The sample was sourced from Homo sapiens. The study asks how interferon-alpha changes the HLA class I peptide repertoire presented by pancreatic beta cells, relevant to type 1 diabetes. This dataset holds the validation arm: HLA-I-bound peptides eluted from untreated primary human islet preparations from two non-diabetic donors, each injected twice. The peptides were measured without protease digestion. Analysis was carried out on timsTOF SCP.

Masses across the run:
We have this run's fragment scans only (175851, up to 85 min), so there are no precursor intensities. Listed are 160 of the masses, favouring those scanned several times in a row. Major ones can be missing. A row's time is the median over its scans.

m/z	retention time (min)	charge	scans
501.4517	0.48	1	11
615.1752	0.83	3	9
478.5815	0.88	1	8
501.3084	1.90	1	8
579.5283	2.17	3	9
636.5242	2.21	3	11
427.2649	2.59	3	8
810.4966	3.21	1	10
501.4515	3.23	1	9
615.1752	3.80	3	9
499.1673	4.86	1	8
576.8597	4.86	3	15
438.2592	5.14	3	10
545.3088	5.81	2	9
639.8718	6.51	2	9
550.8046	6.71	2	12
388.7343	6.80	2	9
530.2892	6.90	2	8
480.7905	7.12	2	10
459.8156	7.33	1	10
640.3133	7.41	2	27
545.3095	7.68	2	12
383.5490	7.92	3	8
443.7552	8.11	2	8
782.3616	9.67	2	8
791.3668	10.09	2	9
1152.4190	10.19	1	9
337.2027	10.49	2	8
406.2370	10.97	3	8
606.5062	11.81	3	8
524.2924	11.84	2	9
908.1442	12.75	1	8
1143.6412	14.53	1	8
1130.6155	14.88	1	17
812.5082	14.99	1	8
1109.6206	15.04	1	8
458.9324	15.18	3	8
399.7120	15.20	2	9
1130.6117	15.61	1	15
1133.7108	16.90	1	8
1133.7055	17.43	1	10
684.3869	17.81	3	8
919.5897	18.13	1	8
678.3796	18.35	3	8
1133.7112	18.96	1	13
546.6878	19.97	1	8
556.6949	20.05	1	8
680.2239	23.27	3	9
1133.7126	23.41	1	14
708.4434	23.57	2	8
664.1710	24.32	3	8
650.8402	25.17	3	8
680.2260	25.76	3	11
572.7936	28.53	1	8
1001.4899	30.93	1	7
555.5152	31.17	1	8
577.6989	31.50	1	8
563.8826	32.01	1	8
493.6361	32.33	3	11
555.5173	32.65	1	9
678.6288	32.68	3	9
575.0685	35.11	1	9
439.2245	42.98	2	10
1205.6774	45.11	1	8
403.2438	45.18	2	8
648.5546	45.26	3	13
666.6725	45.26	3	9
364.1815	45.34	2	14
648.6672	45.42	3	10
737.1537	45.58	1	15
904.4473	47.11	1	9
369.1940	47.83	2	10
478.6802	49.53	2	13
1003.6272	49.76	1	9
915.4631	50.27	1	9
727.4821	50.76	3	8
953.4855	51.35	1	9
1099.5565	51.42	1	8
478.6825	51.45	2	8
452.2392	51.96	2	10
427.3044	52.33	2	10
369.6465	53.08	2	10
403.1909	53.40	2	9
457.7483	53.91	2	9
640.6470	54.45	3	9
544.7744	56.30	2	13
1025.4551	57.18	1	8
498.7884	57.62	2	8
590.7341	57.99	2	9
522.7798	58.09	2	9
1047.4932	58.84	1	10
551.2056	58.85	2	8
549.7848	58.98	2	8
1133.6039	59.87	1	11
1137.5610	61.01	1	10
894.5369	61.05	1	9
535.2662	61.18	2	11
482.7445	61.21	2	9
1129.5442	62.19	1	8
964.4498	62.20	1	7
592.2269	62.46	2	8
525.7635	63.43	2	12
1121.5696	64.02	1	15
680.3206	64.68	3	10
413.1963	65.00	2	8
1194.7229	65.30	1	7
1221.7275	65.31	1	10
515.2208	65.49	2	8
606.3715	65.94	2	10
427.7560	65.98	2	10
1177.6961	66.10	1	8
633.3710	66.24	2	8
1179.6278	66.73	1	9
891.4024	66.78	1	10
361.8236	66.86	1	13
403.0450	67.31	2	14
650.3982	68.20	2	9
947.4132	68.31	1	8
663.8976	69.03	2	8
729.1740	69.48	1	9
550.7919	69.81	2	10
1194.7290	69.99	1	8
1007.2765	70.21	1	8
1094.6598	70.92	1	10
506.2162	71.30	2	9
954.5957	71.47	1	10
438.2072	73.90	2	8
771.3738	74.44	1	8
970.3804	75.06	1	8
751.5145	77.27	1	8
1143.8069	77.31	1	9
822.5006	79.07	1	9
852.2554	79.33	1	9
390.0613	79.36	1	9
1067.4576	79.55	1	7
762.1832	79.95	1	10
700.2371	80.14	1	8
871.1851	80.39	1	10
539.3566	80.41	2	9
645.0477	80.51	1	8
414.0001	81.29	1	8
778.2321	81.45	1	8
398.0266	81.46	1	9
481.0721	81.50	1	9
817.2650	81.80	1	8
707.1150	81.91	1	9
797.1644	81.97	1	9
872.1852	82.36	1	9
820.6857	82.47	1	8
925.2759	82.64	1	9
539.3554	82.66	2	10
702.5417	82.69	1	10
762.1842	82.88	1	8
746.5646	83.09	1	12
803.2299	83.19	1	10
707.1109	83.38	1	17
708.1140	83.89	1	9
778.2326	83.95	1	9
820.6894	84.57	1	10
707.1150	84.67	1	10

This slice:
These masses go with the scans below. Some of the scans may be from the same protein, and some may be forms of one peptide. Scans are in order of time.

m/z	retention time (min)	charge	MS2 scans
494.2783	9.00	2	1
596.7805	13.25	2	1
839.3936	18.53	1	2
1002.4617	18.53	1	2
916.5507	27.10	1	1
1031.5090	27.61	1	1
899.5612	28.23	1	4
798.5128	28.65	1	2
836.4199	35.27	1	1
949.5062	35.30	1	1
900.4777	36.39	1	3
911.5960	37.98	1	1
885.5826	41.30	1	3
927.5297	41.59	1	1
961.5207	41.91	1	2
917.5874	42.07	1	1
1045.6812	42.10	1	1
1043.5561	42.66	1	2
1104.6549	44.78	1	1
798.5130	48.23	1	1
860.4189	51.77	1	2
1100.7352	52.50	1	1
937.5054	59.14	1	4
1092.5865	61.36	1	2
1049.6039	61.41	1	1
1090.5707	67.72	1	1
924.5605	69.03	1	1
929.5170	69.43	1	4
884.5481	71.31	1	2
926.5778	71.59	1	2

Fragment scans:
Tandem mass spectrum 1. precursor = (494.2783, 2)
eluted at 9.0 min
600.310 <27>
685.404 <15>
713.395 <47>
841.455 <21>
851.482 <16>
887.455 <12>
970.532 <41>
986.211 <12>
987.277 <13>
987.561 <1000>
Likeliest peptide: unknown

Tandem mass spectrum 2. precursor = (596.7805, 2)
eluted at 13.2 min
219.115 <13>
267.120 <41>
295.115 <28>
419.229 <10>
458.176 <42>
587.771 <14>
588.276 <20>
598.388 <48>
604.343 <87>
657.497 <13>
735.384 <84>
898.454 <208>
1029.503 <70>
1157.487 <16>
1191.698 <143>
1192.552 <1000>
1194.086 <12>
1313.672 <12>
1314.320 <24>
Likeliest peptide: YMYMGKNTGK
How sure: firm, 99%
Competing matches: none found
Fragment ions: {"a2": 267.120, "b2": 295.115, "y4": 419.229, "b3": 458.176, "parent-H2O 2+": 587.771, "parent-NH3 2+": 588.276, "y6": 604.343, "y7": 735.384, "y8": 898.454, "y9": 1029.503, "parent": 1192.552}

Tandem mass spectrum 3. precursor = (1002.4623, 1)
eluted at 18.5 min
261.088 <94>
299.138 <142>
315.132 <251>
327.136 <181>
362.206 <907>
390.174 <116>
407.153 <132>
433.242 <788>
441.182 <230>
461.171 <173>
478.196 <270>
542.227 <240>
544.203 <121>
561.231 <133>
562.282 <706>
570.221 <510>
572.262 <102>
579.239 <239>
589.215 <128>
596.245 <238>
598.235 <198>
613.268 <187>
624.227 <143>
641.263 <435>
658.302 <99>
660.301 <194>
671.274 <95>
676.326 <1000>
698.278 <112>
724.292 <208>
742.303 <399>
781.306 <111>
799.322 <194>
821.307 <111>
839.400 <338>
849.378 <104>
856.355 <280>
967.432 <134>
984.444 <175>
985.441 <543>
Likeliest peptide: YYNEATGGK
How sure: firm, 99%
Competing matches: none found
Fragment ions: {"a2": 299.138, "internal NEA": 315.132, "b2": 327.136, "y4": 362.206, "internal YNE": 407.153, "y5": 433.242, "b3": 441.182, "internal YNEA": 478.196, "a4": 542.227, "y6": 562.282, "b4": 570.221, "a5": 613.268, "b5-NH3": 624.227, "b5": 641.263, "y7-H2O": 658.302, "y7": 676.326, "b6-H2O": 724.292, "b6": 742.303, "b7-H2O": 781.306, "b7": 799.322, "y8": 839.400, "b8": 856.355, "parent-H2O": 984.444, "parent-NH3": 985.441}

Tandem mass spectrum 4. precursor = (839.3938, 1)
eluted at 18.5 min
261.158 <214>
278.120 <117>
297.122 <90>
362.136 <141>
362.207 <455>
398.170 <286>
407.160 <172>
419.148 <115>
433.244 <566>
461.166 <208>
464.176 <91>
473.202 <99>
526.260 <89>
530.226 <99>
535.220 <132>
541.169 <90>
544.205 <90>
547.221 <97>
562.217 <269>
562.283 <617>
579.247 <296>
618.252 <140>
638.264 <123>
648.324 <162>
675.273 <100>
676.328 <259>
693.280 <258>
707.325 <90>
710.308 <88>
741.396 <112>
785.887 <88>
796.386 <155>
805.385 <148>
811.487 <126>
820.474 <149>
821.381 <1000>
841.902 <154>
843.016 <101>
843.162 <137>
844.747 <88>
Relative to scan 3, this peptide measures about 163.07 Da lighter. Recurring here: scan 3's y4, y5, y6 and y7. Moved by the same mass: that scan's b3 to 278.120 (b2 here), b4 to 407.160 (b3 here), b6 to 579.247 (b5 here).
Likeliest peptide: YNEATGGK
How sure: firm, 99%
Competing matches: none found
Fragment ions: {"y3": 261.158, "b2": 278.120, "y4": 362.207, "b3": 407.160, "y5": 433.244, "b4-NH3": 461.166, "b5-NH3": 562.217, "y6": 562.283, "b5": 579.247, "b6-H2O": 618.252, "b7-H2O": 675.273, "y7": 676.328, "parent-H2O": 821.381}

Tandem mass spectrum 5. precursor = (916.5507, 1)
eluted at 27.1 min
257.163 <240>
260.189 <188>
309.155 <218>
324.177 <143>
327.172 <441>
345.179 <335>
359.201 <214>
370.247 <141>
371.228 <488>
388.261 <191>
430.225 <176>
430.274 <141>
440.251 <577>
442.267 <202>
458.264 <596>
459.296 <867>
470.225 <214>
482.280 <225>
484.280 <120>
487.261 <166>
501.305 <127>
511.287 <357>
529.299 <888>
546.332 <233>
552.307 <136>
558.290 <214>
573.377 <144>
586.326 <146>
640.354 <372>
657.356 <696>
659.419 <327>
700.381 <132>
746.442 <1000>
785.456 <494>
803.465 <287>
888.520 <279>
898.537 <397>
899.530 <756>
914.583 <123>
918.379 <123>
Likeliest peptide: AVSSIAQKI
How sure: firm, 99%
Competing matches: none found
Fragment ions: {"internal QK": 257.163, "b4-H2O": 327.172, "b4": 345.179, "y3-H2O": 370.247, "y3": 388.261, "a5": 430.274, "b5-H2O": 440.251, "y4-NH3": 442.267, "b5": 458.264, "y4": 459.296, "a6": 501.305, "b6-H2O": 511.287, "b6": 529.299, "b7": 657.356, "y6": 659.419, "y7": 746.442, "b8": 785.456, "parent-H2O": 898.537, "parent-NH3": 899.530}

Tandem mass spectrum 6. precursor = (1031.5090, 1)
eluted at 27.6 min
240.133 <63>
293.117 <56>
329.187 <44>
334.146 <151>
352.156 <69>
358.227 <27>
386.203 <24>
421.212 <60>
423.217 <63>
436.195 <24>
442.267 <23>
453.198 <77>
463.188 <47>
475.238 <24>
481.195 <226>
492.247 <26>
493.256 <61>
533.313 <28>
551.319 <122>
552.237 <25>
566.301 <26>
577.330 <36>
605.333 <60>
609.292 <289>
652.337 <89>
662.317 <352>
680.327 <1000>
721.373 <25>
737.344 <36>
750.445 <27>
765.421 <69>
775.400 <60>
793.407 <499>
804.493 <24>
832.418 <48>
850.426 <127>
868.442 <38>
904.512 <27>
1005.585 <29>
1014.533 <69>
Likeliest peptide: STYEKALGY
How sure: firm, 99%
Competing matches: none found
Fragment ions: {"internal YE": 293.117, "internal EKA": 329.187, "b3": 352.156, "internal YEK": 421.212, "y4": 423.217, "internal EKAL": 442.267, "a4": 453.198, "b4-H2O": 463.188, "b4": 481.195, "internal YEKA": 492.247, "y5": 551.319, "b5": 609.292, "a6": 652.337, "b6-H2O": 662.317, "b6": 680.327, "a7": 765.421, "b7-H2O": 775.400, "b7": 793.407, "b8-H2O": 832.418, "b8": 850.426}

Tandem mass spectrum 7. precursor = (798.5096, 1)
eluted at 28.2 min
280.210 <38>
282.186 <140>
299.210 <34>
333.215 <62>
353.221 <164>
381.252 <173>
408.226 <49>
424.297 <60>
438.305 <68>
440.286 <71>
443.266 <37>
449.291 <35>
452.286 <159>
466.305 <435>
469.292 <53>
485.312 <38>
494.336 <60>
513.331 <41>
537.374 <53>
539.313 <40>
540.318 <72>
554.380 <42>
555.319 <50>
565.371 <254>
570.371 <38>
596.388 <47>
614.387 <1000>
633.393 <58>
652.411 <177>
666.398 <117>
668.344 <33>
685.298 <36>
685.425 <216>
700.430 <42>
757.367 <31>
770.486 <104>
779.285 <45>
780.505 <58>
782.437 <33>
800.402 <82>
Likeliest peptide: IAPALVSK
How sure: firm, 99%
Competing matches: none found
Fragment ions: {"b3": 282.186, "y3": 333.215, "b4": 353.221, "internal PALV": 381.252, "a5": 438.305, "b5": 466.305, "a6": 537.374, "b6": 565.371, "y6-H2O": 596.388, "y6": 614.387, "b7": 652.411, "y7": 685.425, "parent-H2O": 780.505}

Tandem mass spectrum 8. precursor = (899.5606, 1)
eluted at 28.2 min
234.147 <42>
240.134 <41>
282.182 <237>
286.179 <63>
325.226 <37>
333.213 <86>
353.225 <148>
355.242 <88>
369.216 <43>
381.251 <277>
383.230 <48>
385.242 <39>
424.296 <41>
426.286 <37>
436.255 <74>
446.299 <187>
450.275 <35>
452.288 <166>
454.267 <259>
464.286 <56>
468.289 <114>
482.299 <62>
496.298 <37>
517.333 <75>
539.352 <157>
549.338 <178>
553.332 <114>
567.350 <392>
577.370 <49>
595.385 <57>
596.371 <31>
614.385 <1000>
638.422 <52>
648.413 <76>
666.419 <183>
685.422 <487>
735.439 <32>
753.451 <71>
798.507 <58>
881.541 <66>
Against scan 7, the neutral mass is about 101.05 Da heavier. Shared peaks include that scan's y3, y6 and y7. Shifted by that mass: scan 7's b3 to 383.230 (b4 here), b4 to 454.267 (b5 here), b5 to 567.350 (b6 here), b6 to 666.419 (b7 here), b7 to 753.451 (b8 here).
Likeliest peptide: TIAPALVSK
How sure: firm, 99%
Competing matches: none found
Fragment ions: {"y2": 234.147, "internal APA": 240.134, "internal IAP": 282.182, "b3": 286.179, "y3": 333.213, "internal PALV": 381.251, "b4": 383.230, "b5-H2O": 436.255, "y4": 446.299, "b5": 454.267, "internal PALVS": 468.289, "y5": 517.333, "a6": 539.352, "b6-H2O": 549.338, "b6": 567.350, "y6-H2O": 596.371, "y6": 614.385, "a7": 638.422, "b7-H2O": 648.413, "b7": 666.419, "y7": 685.422, "b8-H2O": 735.439, "b8": 753.451, "y8": 798.507, "parent-H2O": 881.541}

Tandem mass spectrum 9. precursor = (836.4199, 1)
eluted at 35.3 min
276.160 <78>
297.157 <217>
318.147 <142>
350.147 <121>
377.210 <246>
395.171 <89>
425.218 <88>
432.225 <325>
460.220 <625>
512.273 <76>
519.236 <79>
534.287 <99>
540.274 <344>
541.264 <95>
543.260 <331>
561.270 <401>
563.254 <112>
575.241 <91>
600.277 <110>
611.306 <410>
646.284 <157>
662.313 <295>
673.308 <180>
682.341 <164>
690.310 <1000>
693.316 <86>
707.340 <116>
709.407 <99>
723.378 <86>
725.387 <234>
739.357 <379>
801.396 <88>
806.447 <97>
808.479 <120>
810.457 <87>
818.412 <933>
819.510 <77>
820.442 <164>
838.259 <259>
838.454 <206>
Likeliest peptide: PGAAYTEK
How sure: firm, 99%
Competing matches: none found
Fragment ions: {"y2": 276.160, "b4": 297.157, "y3": 377.210, "a5": 432.225, "b5": 460.220, "y4": 540.274, "b6-H2O": 543.260, "b6": 561.270, "y5": 611.306, "a7": 662.313, "y6": 682.341, "b7": 690.310, "y7": 739.357, "parent-H2O": 818.412}

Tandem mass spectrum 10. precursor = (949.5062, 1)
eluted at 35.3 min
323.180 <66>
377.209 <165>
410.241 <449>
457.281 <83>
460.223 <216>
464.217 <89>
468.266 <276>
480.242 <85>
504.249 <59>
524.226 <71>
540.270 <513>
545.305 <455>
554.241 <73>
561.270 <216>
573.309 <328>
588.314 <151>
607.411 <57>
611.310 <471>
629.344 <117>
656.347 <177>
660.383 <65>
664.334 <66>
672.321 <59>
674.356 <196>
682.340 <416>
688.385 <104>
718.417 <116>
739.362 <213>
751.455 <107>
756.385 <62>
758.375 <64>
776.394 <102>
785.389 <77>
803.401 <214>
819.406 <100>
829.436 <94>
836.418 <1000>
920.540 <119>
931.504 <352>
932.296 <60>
Relative to scan 9, this peptide measures about 113.09 Da heavier. The peaks in common include scan 9's y3, y4, y5, y6 and y7. Shifted by that mass: scan 9's b4 to 410.241 (b5 here), b5 to 573.309 (b6 here), b6 to 674.356 (b7 here), b7 to 803.401 (b8 here).
Likeliest peptide: LPGAAYTEK
How sure: firm, 99%
Competing matches: none found
Fragment ions: {"y3": 377.209, "b5": 410.241, "internal PGAAY": 460.223, "y4": 540.270, "a6": 545.305, "internal PGAAYT": 561.270, "b6": 573.309, "y5": 611.310, "b7-H2O": 656.347, "y6-H2O": 664.334, "b7": 674.356, "y6": 682.340, "y7": 739.362, "b8-H2O": 785.389, "b8": 803.401, "y8-NH3": 819.406, "y8": 836.418, "parent-H2O": 931.504}

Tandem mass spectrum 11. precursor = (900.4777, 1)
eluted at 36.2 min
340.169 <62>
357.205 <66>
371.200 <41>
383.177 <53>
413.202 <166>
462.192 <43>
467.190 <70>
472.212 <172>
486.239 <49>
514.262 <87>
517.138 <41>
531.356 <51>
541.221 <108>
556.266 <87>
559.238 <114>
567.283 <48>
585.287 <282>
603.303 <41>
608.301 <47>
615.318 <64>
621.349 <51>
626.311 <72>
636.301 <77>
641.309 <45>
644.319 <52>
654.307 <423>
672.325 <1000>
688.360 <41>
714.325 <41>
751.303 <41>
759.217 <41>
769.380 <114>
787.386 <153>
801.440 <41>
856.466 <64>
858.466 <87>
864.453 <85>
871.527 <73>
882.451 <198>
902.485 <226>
Likeliest peptide: IPSDTASPL
How sure: firm, 99%
Competing matches: none found
Fragment ions: {"b4": 413.202, "internal PSDTA": 472.212, "b5": 514.262, "internal PSDTAS": 559.238, "b6-H2O": 567.283, "b6": 585.287, "y6": 603.303, "b7-H2O": 654.307, "b7": 672.325, "b8": 769.380, "y8": 787.386, "parent-H2O": 882.451}

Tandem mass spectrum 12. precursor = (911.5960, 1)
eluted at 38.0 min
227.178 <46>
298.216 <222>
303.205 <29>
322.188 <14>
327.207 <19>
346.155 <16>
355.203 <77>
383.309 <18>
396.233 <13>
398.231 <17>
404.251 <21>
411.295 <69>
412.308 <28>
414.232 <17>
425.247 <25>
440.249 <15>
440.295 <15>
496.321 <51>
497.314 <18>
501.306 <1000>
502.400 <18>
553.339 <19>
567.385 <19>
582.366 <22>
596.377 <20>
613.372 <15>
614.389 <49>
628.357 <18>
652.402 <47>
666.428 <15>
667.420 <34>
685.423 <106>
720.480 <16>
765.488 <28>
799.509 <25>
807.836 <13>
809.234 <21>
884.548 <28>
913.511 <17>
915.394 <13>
Likeliest peptide: IIAIPTGVK
How sure: firm, 99%
Competing matches: none found
Fragment ions: {"b2": 227.178, "b3": 298.216, "y3": 303.205, "internal PTGV": 355.203, "a4": 383.309, "y4": 404.251, "b4": 411.295, "y5": 501.306, "y6-H2O": 596.377, "y6": 614.389, "b7": 666.428, "y7-H2O": 667.420, "y7": 685.423, "b8": 765.488}

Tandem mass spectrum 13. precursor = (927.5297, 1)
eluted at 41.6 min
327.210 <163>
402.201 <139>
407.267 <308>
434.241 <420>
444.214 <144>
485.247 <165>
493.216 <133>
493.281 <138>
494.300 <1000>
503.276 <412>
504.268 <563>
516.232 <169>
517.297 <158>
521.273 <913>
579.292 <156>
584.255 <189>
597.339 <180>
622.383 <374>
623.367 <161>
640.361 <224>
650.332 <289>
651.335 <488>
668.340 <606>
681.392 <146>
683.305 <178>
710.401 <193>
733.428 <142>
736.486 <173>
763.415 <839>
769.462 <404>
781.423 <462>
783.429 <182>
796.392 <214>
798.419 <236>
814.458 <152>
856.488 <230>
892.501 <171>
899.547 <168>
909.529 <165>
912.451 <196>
Likeliest peptide: ASFKSFLK
How sure: firm, 99%
Competing matches: none found
Fragment ions: {"y3": 407.267, "b4": 434.241, "a5": 493.281, "y4": 494.300, "b5": 521.273, "y5": 622.383, "b6-H2O": 650.332, "b6": 668.340, "b7-H2O": 763.415, "y6": 769.462, "b7": 781.423, "y7": 856.488, "parent-H2O": 909.529}

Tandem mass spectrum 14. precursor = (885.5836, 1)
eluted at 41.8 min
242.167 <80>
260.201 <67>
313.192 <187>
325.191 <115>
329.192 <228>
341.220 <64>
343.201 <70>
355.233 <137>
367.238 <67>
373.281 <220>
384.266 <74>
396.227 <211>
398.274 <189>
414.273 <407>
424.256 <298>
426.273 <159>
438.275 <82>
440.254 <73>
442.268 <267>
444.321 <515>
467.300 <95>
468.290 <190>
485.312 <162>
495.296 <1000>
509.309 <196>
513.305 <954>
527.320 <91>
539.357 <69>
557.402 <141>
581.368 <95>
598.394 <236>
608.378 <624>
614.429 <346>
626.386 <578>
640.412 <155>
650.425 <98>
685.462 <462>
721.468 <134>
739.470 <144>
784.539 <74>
Likeliest peptide: TVAGLALIK
How sure: firm, 99%
Competing matches: none found
Fragment ions: {"y2": 260.201, "internal AGLA": 313.192, "b4": 329.192, "internal VAGL": 341.220, "internal GLAL": 355.233, "y3": 373.281, "a5": 414.273, "b5-H2O": 424.256, "b5": 442.268, "y4": 444.321, "a6": 485.312, "b6-H2O": 495.296, "b6": 513.305, "y5": 557.402, "a7": 598.394, "b7-H2O": 608.378, "y6": 614.429, "b7": 626.386, "y7": 685.462, "b8-H2O": 721.468, "b8": 739.470, "y8": 784.539}

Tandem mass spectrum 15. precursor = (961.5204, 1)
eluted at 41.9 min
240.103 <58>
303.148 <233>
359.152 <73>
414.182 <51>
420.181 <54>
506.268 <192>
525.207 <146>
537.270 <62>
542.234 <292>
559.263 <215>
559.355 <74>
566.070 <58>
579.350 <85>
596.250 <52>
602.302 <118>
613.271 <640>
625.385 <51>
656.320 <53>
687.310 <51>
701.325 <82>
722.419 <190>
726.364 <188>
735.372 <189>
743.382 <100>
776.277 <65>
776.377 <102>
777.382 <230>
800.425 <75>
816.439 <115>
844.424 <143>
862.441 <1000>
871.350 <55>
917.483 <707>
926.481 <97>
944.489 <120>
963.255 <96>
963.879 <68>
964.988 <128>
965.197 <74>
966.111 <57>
Likeliest peptide: (-17.03)-QQYRALTV
How sure: firm, 99%
Competing matches: none found
Fragment ions: {"b4-NH3": 542.234, "b4": 559.263, "y5": 559.355, "b5-NH3": 613.271, "y6": 722.419, "b6-NH3": 726.364, "b6": 743.382, "a7": 816.439, "b7": 844.424, "parent-NH3": 944.489}

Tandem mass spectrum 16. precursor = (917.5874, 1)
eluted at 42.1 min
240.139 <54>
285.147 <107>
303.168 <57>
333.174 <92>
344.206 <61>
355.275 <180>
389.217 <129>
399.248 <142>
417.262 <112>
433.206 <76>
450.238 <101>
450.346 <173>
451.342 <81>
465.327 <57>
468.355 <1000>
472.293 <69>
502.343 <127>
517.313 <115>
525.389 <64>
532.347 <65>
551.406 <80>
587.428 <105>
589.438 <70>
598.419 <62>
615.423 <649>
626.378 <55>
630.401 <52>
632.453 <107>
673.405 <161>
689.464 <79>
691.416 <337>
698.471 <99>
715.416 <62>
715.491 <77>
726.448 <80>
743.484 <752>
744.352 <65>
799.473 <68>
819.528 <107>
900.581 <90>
Likeliest peptide: LLKLFQGV
How sure: firm, 99%
Competing matches: none found
Fragment ions: {"y3": 303.168, "b3": 355.275, "internal LFQ": 389.217, "y4-NH3": 433.206, "y4": 450.238, "b4-H2O": 450.346, "b4-H2O iso1": 451.342, "b4": 468.355, "internal LKLF": 502.343, "internal KLFQ": 517.313, "a5": 587.428, "b5": 615.423, "y6": 691.416, "a6": 715.491, "b6-NH3": 726.448, "b6": 743.484}

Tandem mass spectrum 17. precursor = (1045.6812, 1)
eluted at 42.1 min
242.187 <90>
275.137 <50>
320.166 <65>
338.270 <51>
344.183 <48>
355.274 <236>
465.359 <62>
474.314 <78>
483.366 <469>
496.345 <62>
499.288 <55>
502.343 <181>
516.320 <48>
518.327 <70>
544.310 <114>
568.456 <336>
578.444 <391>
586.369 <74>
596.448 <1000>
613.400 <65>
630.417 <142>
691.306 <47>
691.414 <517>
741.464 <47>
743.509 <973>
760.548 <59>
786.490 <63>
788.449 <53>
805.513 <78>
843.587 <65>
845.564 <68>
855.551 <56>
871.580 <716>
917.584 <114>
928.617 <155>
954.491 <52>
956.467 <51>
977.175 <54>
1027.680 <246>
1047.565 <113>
Compared with scan 16, the neutral mass is about 128.09 Da heavier. Shared peaks include scan 16's y6. Moved by the same mass: scan 16's b3 to 483.366 (b4 here), b4 to 596.448 (b5 here), b6 to 871.580 (b7 here).
Likeliest peptide: KLLKLFQGV
How sure: firm, 99%
Competing matches: none found
Fragment ions: {"b2": 242.187, "b3": 355.274, "b4-H2O": 465.359, "b4": 483.366, "internal LKLF": 502.343, "a5": 568.456, "b5-H2O": 578.444, "b5": 596.448, "y6": 691.414, "a7": 843.587, "b7": 871.580, "y8": 917.584, "parent-H2O": 1027.680}

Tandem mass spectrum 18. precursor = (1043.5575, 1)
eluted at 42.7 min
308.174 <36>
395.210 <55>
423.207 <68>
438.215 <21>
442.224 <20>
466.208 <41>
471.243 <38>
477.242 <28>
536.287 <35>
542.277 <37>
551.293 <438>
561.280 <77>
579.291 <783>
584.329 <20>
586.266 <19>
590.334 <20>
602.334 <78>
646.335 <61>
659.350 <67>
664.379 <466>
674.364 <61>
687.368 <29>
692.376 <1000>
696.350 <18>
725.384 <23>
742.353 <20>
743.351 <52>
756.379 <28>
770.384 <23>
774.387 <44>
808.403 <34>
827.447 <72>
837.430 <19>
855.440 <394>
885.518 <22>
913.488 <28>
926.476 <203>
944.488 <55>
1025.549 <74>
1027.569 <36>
Likeliest peptide: GVIDGHIYAV
How sure: firm, 98%
Competing matches: none found
Fragment ions: {"internal GHI": 308.174, "internal IDGH": 423.207, "internal GHIY": 471.243, "a6": 551.293, "b6-H2O": 561.280, "b6": 579.291, "y5": 602.334, "y6": 659.350, "a7": 664.379, "b7-H2O": 674.364, "b7": 692.376, "y7-H2O": 756.379, "y7": 774.387, "a8": 827.447, "b8-H2O": 837.430, "b8": 855.440, "b9": 926.476, "parent-H2O": 1025.549}

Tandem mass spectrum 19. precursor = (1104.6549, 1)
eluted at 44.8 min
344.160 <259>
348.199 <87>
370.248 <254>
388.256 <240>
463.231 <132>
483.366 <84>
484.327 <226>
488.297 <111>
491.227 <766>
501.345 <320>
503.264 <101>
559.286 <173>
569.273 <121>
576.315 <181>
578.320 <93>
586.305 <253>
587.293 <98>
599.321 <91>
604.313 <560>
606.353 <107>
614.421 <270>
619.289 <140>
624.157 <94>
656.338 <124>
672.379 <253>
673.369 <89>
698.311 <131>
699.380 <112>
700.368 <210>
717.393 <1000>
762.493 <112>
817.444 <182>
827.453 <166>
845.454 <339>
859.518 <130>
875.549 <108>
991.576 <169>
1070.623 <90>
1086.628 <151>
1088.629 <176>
Likeliest peptide: TQNFLIQKI
How sure: firm, 99%
Competing matches: none found
Fragment ions: {"b3": 344.160, "y3-H2O": 370.248, "y3": 388.256, "a4": 463.231, "y4-NH3": 484.327, "b4": 491.227, "y4": 501.345, "internal QNFL": 503.264, "a5": 576.315, "b5-H2O": 586.305, "b5-NH3": 587.293, "b5": 604.313, "y5": 614.421, "b6-H2O": 699.380, "b6-NH3": 700.368, "b6": 717.393, "b7-H2O": 827.453, "b7": 845.454, "y7": 875.549, "parent-H2O": 1086.628}

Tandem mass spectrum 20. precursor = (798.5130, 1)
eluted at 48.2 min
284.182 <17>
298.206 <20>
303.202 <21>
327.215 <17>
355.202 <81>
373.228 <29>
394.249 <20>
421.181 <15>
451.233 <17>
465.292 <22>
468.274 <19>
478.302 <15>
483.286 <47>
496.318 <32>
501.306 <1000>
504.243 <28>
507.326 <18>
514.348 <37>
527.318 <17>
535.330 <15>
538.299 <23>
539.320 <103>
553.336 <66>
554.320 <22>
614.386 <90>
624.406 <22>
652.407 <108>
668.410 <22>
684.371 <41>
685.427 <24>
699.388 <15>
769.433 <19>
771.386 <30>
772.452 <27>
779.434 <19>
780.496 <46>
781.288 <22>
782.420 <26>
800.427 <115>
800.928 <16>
Compared with scan 12, this peptide measures about 113.08 Da lighter. Recurring here: scan 12's y3, y5, y6 and y7. Moved by the same mass: that scan's b4 to 298.206 (b3 here), b7 to 553.336 (b6 here), b8 to 652.407 (b7 here).
Likeliest peptide: IAIPTGVK
How sure: firm, 99%
Competing matches: none found
Fragment ions: {"b3": 298.206, "y3": 303.202, "internal PTGV": 355.202, "b5-H2O": 478.302, "y5-H2O": 483.286, "b5": 496.318, "y5": 501.306, "b6-H2O": 535.330, "b6": 553.336, "y6": 614.386, "a7": 624.406, "b7": 652.407, "y7-NH3": 668.410, "y7": 685.427, "parent-H2O": 780.496}

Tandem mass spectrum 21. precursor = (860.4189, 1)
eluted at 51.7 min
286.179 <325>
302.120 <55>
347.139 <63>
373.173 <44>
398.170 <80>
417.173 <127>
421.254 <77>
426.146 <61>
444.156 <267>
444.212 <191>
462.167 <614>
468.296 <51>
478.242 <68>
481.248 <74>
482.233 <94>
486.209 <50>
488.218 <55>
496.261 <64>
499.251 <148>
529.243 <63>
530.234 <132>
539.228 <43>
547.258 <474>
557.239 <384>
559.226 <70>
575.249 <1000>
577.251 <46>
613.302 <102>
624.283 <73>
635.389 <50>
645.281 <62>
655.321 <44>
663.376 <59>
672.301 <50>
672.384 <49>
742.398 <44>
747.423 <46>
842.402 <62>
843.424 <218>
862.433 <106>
Likeliest peptide: GMASDIPGL
How sure: good, 90%
Competing matches: none found
Fragment ions: {"y3": 286.179, "b4": 347.139, "b5-H2O": 444.156, "b5": 462.167, "a6": 547.258, "b6-H2O": 557.239, "b6": 575.249, "b7": 672.301, "parent-H2O": 842.402}

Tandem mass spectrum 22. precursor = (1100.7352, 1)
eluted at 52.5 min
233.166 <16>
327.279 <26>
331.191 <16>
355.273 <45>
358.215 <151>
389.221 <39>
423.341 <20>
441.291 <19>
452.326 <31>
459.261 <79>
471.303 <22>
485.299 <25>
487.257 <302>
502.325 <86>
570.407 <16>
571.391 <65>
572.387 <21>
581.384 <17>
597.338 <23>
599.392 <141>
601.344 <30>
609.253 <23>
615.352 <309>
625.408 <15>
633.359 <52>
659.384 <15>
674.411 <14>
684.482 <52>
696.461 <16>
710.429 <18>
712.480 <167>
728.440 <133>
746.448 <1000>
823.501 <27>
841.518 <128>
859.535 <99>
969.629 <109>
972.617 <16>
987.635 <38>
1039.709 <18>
Likeliest peptide: KLIPFLEKL
How sure: good, 90%
Competing matches: none found
Fragment ions: {"a3": 327.279, "b3": 355.273, "internal IPF": 358.215, "b4": 452.326, "internal LIPF": 471.303, "y4-NH3": 485.299, "internal PFLE": 487.257, "y4": 502.325, "a5": 571.391, "a5 iso1": 572.387, "b5-H2O": 581.384, "b5": 599.392, "internal PFLEK": 615.352, "a6": 684.482, "b6": 712.480, "y6-H2O": 728.440, "y6": 746.448, "b7-H2O": 823.501, "b7": 841.518, "y7": 859.535, "b8": 969.629, "y8": 972.617}

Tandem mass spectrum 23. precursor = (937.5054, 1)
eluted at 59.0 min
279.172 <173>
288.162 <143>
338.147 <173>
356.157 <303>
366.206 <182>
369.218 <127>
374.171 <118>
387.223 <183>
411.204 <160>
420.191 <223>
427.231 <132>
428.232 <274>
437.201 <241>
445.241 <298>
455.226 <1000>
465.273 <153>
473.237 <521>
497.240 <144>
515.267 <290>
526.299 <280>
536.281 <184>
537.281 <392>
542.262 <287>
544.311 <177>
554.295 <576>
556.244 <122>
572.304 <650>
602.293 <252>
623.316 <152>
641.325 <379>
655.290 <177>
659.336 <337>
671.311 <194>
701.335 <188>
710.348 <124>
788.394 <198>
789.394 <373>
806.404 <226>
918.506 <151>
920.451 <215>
Likeliest peptide: GQTSVVSFL
How sure: firm, 99%
Competing matches: none found
Fragment ions: {"y2": 279.172, "internal TSV": 288.162, "b4-H2O": 356.157, "y3": 366.206, "b4": 374.171, "internal TSVV": 387.223, "a5": 445.241, "b5-H2O": 455.226, "y4": 465.273, "b5": 473.237, "a6": 544.311, "b6-H2O": 554.295, "b6": 572.304, "b7-H2O": 641.325, "b7": 659.336, "b8-H2O": 788.394, "b8-NH3": 789.394, "b8": 806.404}

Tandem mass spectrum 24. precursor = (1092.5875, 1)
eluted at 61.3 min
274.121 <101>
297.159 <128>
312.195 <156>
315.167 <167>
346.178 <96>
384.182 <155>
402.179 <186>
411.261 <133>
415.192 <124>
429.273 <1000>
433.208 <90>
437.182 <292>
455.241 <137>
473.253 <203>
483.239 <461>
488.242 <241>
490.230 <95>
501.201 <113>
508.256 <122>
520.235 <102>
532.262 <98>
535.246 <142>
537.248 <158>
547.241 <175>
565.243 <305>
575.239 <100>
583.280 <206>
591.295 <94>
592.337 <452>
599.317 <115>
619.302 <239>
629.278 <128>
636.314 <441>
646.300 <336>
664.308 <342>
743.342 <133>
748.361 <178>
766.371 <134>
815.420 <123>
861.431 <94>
Likeliest peptide: VQSWYPITV
How sure: good, 90%
Competing matches: none found
Fragment ions: {"internal PIT": 312.195, "b3": 315.167, "internal QSW": 402.179, "y4-H2O": 411.261, "y4": 429.273, "internal SWY": 437.182, "b4-H2O": 483.239, "internal QSWY": 565.243, "y5": 592.337, "a5": 636.314, "b5-H2O": 646.300, "b5": 664.308, "b6-H2O": 743.342}

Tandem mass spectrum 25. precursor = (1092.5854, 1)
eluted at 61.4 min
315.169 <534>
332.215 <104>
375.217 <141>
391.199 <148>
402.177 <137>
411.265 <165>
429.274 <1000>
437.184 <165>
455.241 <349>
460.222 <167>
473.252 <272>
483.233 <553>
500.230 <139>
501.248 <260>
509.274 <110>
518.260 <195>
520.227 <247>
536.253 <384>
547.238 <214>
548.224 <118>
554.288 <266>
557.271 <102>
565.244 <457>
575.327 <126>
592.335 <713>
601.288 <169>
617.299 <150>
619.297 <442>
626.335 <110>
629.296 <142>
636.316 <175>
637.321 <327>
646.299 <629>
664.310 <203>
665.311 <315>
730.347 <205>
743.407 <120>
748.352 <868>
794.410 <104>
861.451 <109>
Same precursor as scan 24 and at about the same time. Shared peaks include that scan's b3, b5, y4 and y5.
Likeliest peptide: VQSWYPITV
How sure: firm, 99%
Competing matches: none found
Fragment ions: {"b3": 315.169, "y3": 332.215, "internal QSW": 402.177, "y4-H2O": 411.265, "y4": 429.274, "internal SWY": 437.184, "a4": 473.252, "b4-H2O": 483.233, "b4": 501.248, "internal QSWY": 565.244, "y5": 592.335, "a5": 636.316, "b5-H2O": 646.299, "b5": 664.310}

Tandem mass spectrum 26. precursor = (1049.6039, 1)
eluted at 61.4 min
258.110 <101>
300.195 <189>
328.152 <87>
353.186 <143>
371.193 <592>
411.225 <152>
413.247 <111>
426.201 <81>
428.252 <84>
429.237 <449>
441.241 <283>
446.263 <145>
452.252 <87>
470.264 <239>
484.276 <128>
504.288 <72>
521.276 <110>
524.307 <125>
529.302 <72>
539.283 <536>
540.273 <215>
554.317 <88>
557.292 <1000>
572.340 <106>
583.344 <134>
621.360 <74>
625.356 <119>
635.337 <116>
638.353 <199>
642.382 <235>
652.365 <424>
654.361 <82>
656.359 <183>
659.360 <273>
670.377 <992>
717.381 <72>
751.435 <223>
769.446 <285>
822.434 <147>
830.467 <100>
Likeliest peptide: SVIEQIVYV
How sure: firm, 99%
Competing matches: none found
Fragment ions: {"internal EQ": 258.110, "b3": 300.195, "internal IEQ-H2O": 353.186, "internal IEQ": 371.193, "b4-H2O": 411.225, "b4": 429.237, "internal VIEQ": 470.264, "internal IEQI": 484.276, "internal QIVY": 504.288, "a5": 529.302, "b5-H2O": 539.283, "b5-NH3": 540.273, "b5": 557.292, "y5": 621.360, "a6": 642.382, "b6-H2O": 652.365, "b6": 670.377, "b7-H2O": 751.435, "b7": 769.446}
Likely co-fragmented peptide: LLYPTEITV, 1+, precursor 1048.60. Ions: y6 659.360, b6 717.381, y7 822.434, b7 830.467

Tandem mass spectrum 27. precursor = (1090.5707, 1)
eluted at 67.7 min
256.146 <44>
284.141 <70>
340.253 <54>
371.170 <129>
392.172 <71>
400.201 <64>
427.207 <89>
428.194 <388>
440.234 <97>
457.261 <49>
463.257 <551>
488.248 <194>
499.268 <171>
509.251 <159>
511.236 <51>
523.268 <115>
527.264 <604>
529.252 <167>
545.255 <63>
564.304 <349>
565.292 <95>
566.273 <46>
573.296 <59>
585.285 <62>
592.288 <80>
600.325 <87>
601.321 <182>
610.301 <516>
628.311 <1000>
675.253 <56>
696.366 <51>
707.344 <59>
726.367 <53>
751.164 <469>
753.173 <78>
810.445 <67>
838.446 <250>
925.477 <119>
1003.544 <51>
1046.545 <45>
Likeliest peptide: SPWGVTPISF
How sure: firm, 99%
Competing matches: none found
Fragment ions: {"internal PW-CO": 256.146, "internal PW": 284.141, "b3": 371.170, "a4": 400.201, "b4": 428.194, "internal PWGV": 440.234, "y4": 463.257, "a5": 499.268, "b5-H2O": 509.251, "b5": 527.264, "y5": 564.304, "b6-H2O": 610.301, "b6": 628.311, "b7-H2O": 707.344, "a8": 810.445, "b8": 838.446, "b9": 925.477}

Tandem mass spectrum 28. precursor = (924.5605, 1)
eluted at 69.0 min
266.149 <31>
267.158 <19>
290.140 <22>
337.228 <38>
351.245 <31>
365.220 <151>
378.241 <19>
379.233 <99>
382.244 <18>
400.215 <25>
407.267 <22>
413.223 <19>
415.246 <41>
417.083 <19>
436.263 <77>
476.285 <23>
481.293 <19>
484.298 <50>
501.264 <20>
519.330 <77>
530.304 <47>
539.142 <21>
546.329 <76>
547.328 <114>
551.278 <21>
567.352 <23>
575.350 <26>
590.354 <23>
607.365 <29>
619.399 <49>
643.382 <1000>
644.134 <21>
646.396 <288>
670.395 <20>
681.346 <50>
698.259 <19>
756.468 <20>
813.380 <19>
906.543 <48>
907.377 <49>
Likeliest peptide: APLPPAVFL
How sure: firm, 99%
Competing matches: none found
Fragment ions: {"internal PPA": 266.149, "a4": 351.245, "internal PPAV": 365.220, "y3": 378.241, "b4": 379.233, "b5": 476.285, "a6": 519.330, "y5": 546.329, "b6": 547.328, "internal PLPPAV": 575.350, "y6": 643.382, "b7": 646.396, "y7": 756.468, "parent-H2O": 906.543}

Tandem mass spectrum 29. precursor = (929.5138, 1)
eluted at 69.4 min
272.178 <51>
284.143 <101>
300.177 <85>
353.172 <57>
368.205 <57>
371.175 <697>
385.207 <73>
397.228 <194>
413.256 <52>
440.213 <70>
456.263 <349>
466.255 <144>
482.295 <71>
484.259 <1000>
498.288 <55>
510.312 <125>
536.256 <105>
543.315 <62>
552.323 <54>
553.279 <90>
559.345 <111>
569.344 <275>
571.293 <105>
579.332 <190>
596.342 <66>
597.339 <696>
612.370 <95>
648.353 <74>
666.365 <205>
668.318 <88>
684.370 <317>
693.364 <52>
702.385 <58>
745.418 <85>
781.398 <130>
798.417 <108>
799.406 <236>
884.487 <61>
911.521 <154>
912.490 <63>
Likeliest peptide: SPWLLSNL
How sure: firm, 99%
Competing matches: none found
Fragment ions: {"internal PW": 284.143, "b3": 371.175, "internal PWL": 397.228, "internal WLL": 413.256, "a4": 456.263, "b4-H2O": 466.255, "b4": 484.259, "internal PWLL": 510.312, "y5": 559.345, "a5": 569.344, "b5-H2O": 579.332, "b5": 597.339, "b6-H2O": 666.365, "b6": 684.370, "y6": 745.418, "b7-NH3": 781.398, "b7": 798.417, "parent-NH3": 912.490}

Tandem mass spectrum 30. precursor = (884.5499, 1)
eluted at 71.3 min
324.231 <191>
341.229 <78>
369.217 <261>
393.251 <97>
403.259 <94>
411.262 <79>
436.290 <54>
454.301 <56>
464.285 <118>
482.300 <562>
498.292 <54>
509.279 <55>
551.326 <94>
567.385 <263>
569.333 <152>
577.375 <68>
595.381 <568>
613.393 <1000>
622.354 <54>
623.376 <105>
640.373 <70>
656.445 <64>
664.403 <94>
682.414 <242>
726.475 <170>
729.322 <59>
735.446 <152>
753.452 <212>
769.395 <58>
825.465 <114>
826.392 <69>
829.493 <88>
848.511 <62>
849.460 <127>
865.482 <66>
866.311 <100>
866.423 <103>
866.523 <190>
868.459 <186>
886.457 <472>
Likeliest peptide: SALPLLSAL
How sure: fair, 80%
Competing matches: PLLSASIAL (speculative, 15%)
More than one peptide fits the precursor and some of the fragments.
Fragment ions (first sequence): {"internal LPL": 324.231, "b4": 369.217, "y4": 403.259, "internal PLLS": 411.262, "a5": 454.301, "b5-H2O": 464.285, "b5": 482.300, "a6": 567.385, "b6-H2O": 577.375, "b6": 595.381, "y6": 613.393, "b7-H2O": 664.403, "b7": 682.414, "y7": 726.475, "b8-H2O": 735.446, "b8": 753.452, "parent-H2O": 866.523}

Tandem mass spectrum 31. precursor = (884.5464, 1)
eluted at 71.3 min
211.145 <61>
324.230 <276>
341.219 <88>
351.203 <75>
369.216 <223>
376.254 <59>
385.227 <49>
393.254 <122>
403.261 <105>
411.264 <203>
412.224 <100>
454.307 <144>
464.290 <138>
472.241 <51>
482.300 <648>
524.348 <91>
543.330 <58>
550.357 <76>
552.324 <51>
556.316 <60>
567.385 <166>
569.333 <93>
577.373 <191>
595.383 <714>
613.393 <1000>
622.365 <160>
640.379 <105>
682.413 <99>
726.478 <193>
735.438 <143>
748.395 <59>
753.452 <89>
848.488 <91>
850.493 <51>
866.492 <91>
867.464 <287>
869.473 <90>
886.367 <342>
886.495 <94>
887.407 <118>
Likeliest peptide: SALPLLSAL
How sure: firm, 98%
Competing matches: none found
Fragment ions: {"internal LP": 211.145, "internal LPL": 324.230, "a4": 341.219, "b4-H2O": 351.203, "b4": 369.216, "y4": 403.261, "internal PLLS": 411.264, "a5": 454.307, "b5-H2O": 464.290, "b5": 482.300, "a6": 567.385, "b6-H2O": 577.373, "b6": 595.383, "y6": 613.393, "b7": 682.413, "y7": 726.478, "b8-H2O": 735.438, "b8": 753.452}

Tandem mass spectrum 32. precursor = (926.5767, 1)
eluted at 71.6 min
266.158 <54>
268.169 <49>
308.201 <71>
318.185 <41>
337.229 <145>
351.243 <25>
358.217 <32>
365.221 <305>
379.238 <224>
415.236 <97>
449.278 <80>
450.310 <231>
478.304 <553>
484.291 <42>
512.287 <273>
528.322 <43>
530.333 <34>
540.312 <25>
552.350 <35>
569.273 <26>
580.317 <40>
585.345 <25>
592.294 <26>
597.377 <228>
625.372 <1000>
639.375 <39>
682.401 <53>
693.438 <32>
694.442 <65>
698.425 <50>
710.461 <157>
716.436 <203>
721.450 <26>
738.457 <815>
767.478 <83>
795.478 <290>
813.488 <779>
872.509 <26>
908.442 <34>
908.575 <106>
Likeliest peptide: LPPAVFLGL
How sure: firm, 99%
Competing matches: none found
Fragment ions: {"internal PAV": 268.169, "b3": 308.201, "internal AVF": 318.185, "a4": 351.243, "internal PPAV": 365.221, "b4": 379.238, "internal PAVF": 415.236, "y4": 449.278, "a5": 450.310, "b5": 478.304, "internal PPAVF": 512.287, "internal PAVFL": 528.322, "internal PAVFLG": 585.345, "a6": 597.377, "b6": 625.372, "a7": 710.461, "y7": 716.436, "b7": 738.457, "a8": 767.478, "b8": 795.478, "y8": 813.488}

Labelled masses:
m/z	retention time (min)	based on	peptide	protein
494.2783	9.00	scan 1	unassigned	-
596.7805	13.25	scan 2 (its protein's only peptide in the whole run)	YMYMGKNTGK	PTGR3 (rests on one peptide)
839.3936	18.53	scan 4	YNEATGGK	TUBB (or a close relative)
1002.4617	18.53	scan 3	YYNEATGGK	TUBB (or a close relative)
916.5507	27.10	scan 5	AVSSIAQKI	NDUFS1
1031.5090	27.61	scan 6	STYEKALGY	RMDN1
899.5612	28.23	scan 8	TIAPALVSK	ENO1
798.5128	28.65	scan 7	IAPALVSK	ENO1
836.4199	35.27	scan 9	PGAAYTEK	NDUFS1
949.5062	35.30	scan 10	LPGAAYTEK	NDUFS1
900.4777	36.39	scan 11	IPSDTASPL	GIGYF2
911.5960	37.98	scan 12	IIAIPTGVK	MT-CO1
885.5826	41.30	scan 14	TVAGLALIK	NAMPT
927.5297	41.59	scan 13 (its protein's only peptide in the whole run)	ASFKSFLK	RGS5 (rests on one peptide)
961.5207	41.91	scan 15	(-17.03)-QQYRALTV	TUBB (or a close relative)
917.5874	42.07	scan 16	LLKLFQGV	GIGYF2
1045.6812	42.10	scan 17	KLLKLFQGV	GIGYF2
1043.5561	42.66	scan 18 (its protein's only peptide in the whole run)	GVIDGHIYAV	KEAP1 (rests on one peptide)
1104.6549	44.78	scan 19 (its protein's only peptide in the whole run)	TQNFLIQKI	BCL10 (rests on one peptide)
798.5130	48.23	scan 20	IAIPTGVK	MT-CO1
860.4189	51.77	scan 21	GMASDIPGL	GBF1
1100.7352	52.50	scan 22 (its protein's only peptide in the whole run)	KLIPFLEKL	CTDSPL2 (rests on one peptide)
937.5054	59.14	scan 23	GQTSVVSFL	NFKB2
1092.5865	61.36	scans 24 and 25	VQSWYPITV	NAMPT
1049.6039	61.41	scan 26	SVIEQIVYV	NFKB2
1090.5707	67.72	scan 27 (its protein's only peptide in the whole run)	SPWGVTPISF	ACACB (rests on one peptide)
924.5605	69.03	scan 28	APLPPAVFL	FDPS
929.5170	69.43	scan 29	SPWLLSNL	MAPK8IP2
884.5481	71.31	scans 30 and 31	SALPLLSAL	GTF3C3
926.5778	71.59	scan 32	LPPAVFLGL	FDPS

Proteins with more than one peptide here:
- Scans 3, 4 and 15: 3 peptides of Tubulin beta chain (TUBB, P07437). These scans cover residues 50-58 and 279-286 of its 444 residues. Each could also come from a close relative.
- Scans 5, 9 and 10: 3 peptides of NADH-ubiquinone oxidoreductase 75 kDa subunit, mitochondrial (NDUFS1, P28331). These scans cover residues 492-500 and 584-592 of its 727 residues.
- Scans 7 and 8: 2 peptides of Alpha-enolase (ENO1, P06733). These scans cover residues 72-80 of its 434 residues.
- Scans 11, 16 and 17: 3 peptides of GRB10-interacting GYF protein 2 (GIGYF2, Q6Y7W6). These scans cover residues 440-448 and 1120-1128 of its 1299 residues.
- Scans 12 and 20: 2 peptides of Cytochrome c oxidase subunit 1 (MT-CO1, P00395). These scans cover residues 311-319 of its 513 residues.
- Scans 14, 24 and 25: 2 peptides of Nicotinamide phosphoribosyltransferase (NAMPT, P43490). These scans cover residues 153-161 and 220-228 of its 491 residues.
- Scans 23 and 26: 2 peptides of Nuclear factor NF-kappa-B p100 subunit (NFKB2, Q00653). These scans cover residues 502-510 and 538-546 of its 900 residues.
- Scans 28 and 32: 2 peptides of Farnesyl pyrophosphate synthase (FDPS, P14324). These scans cover residues 400-410 of its 419 residues.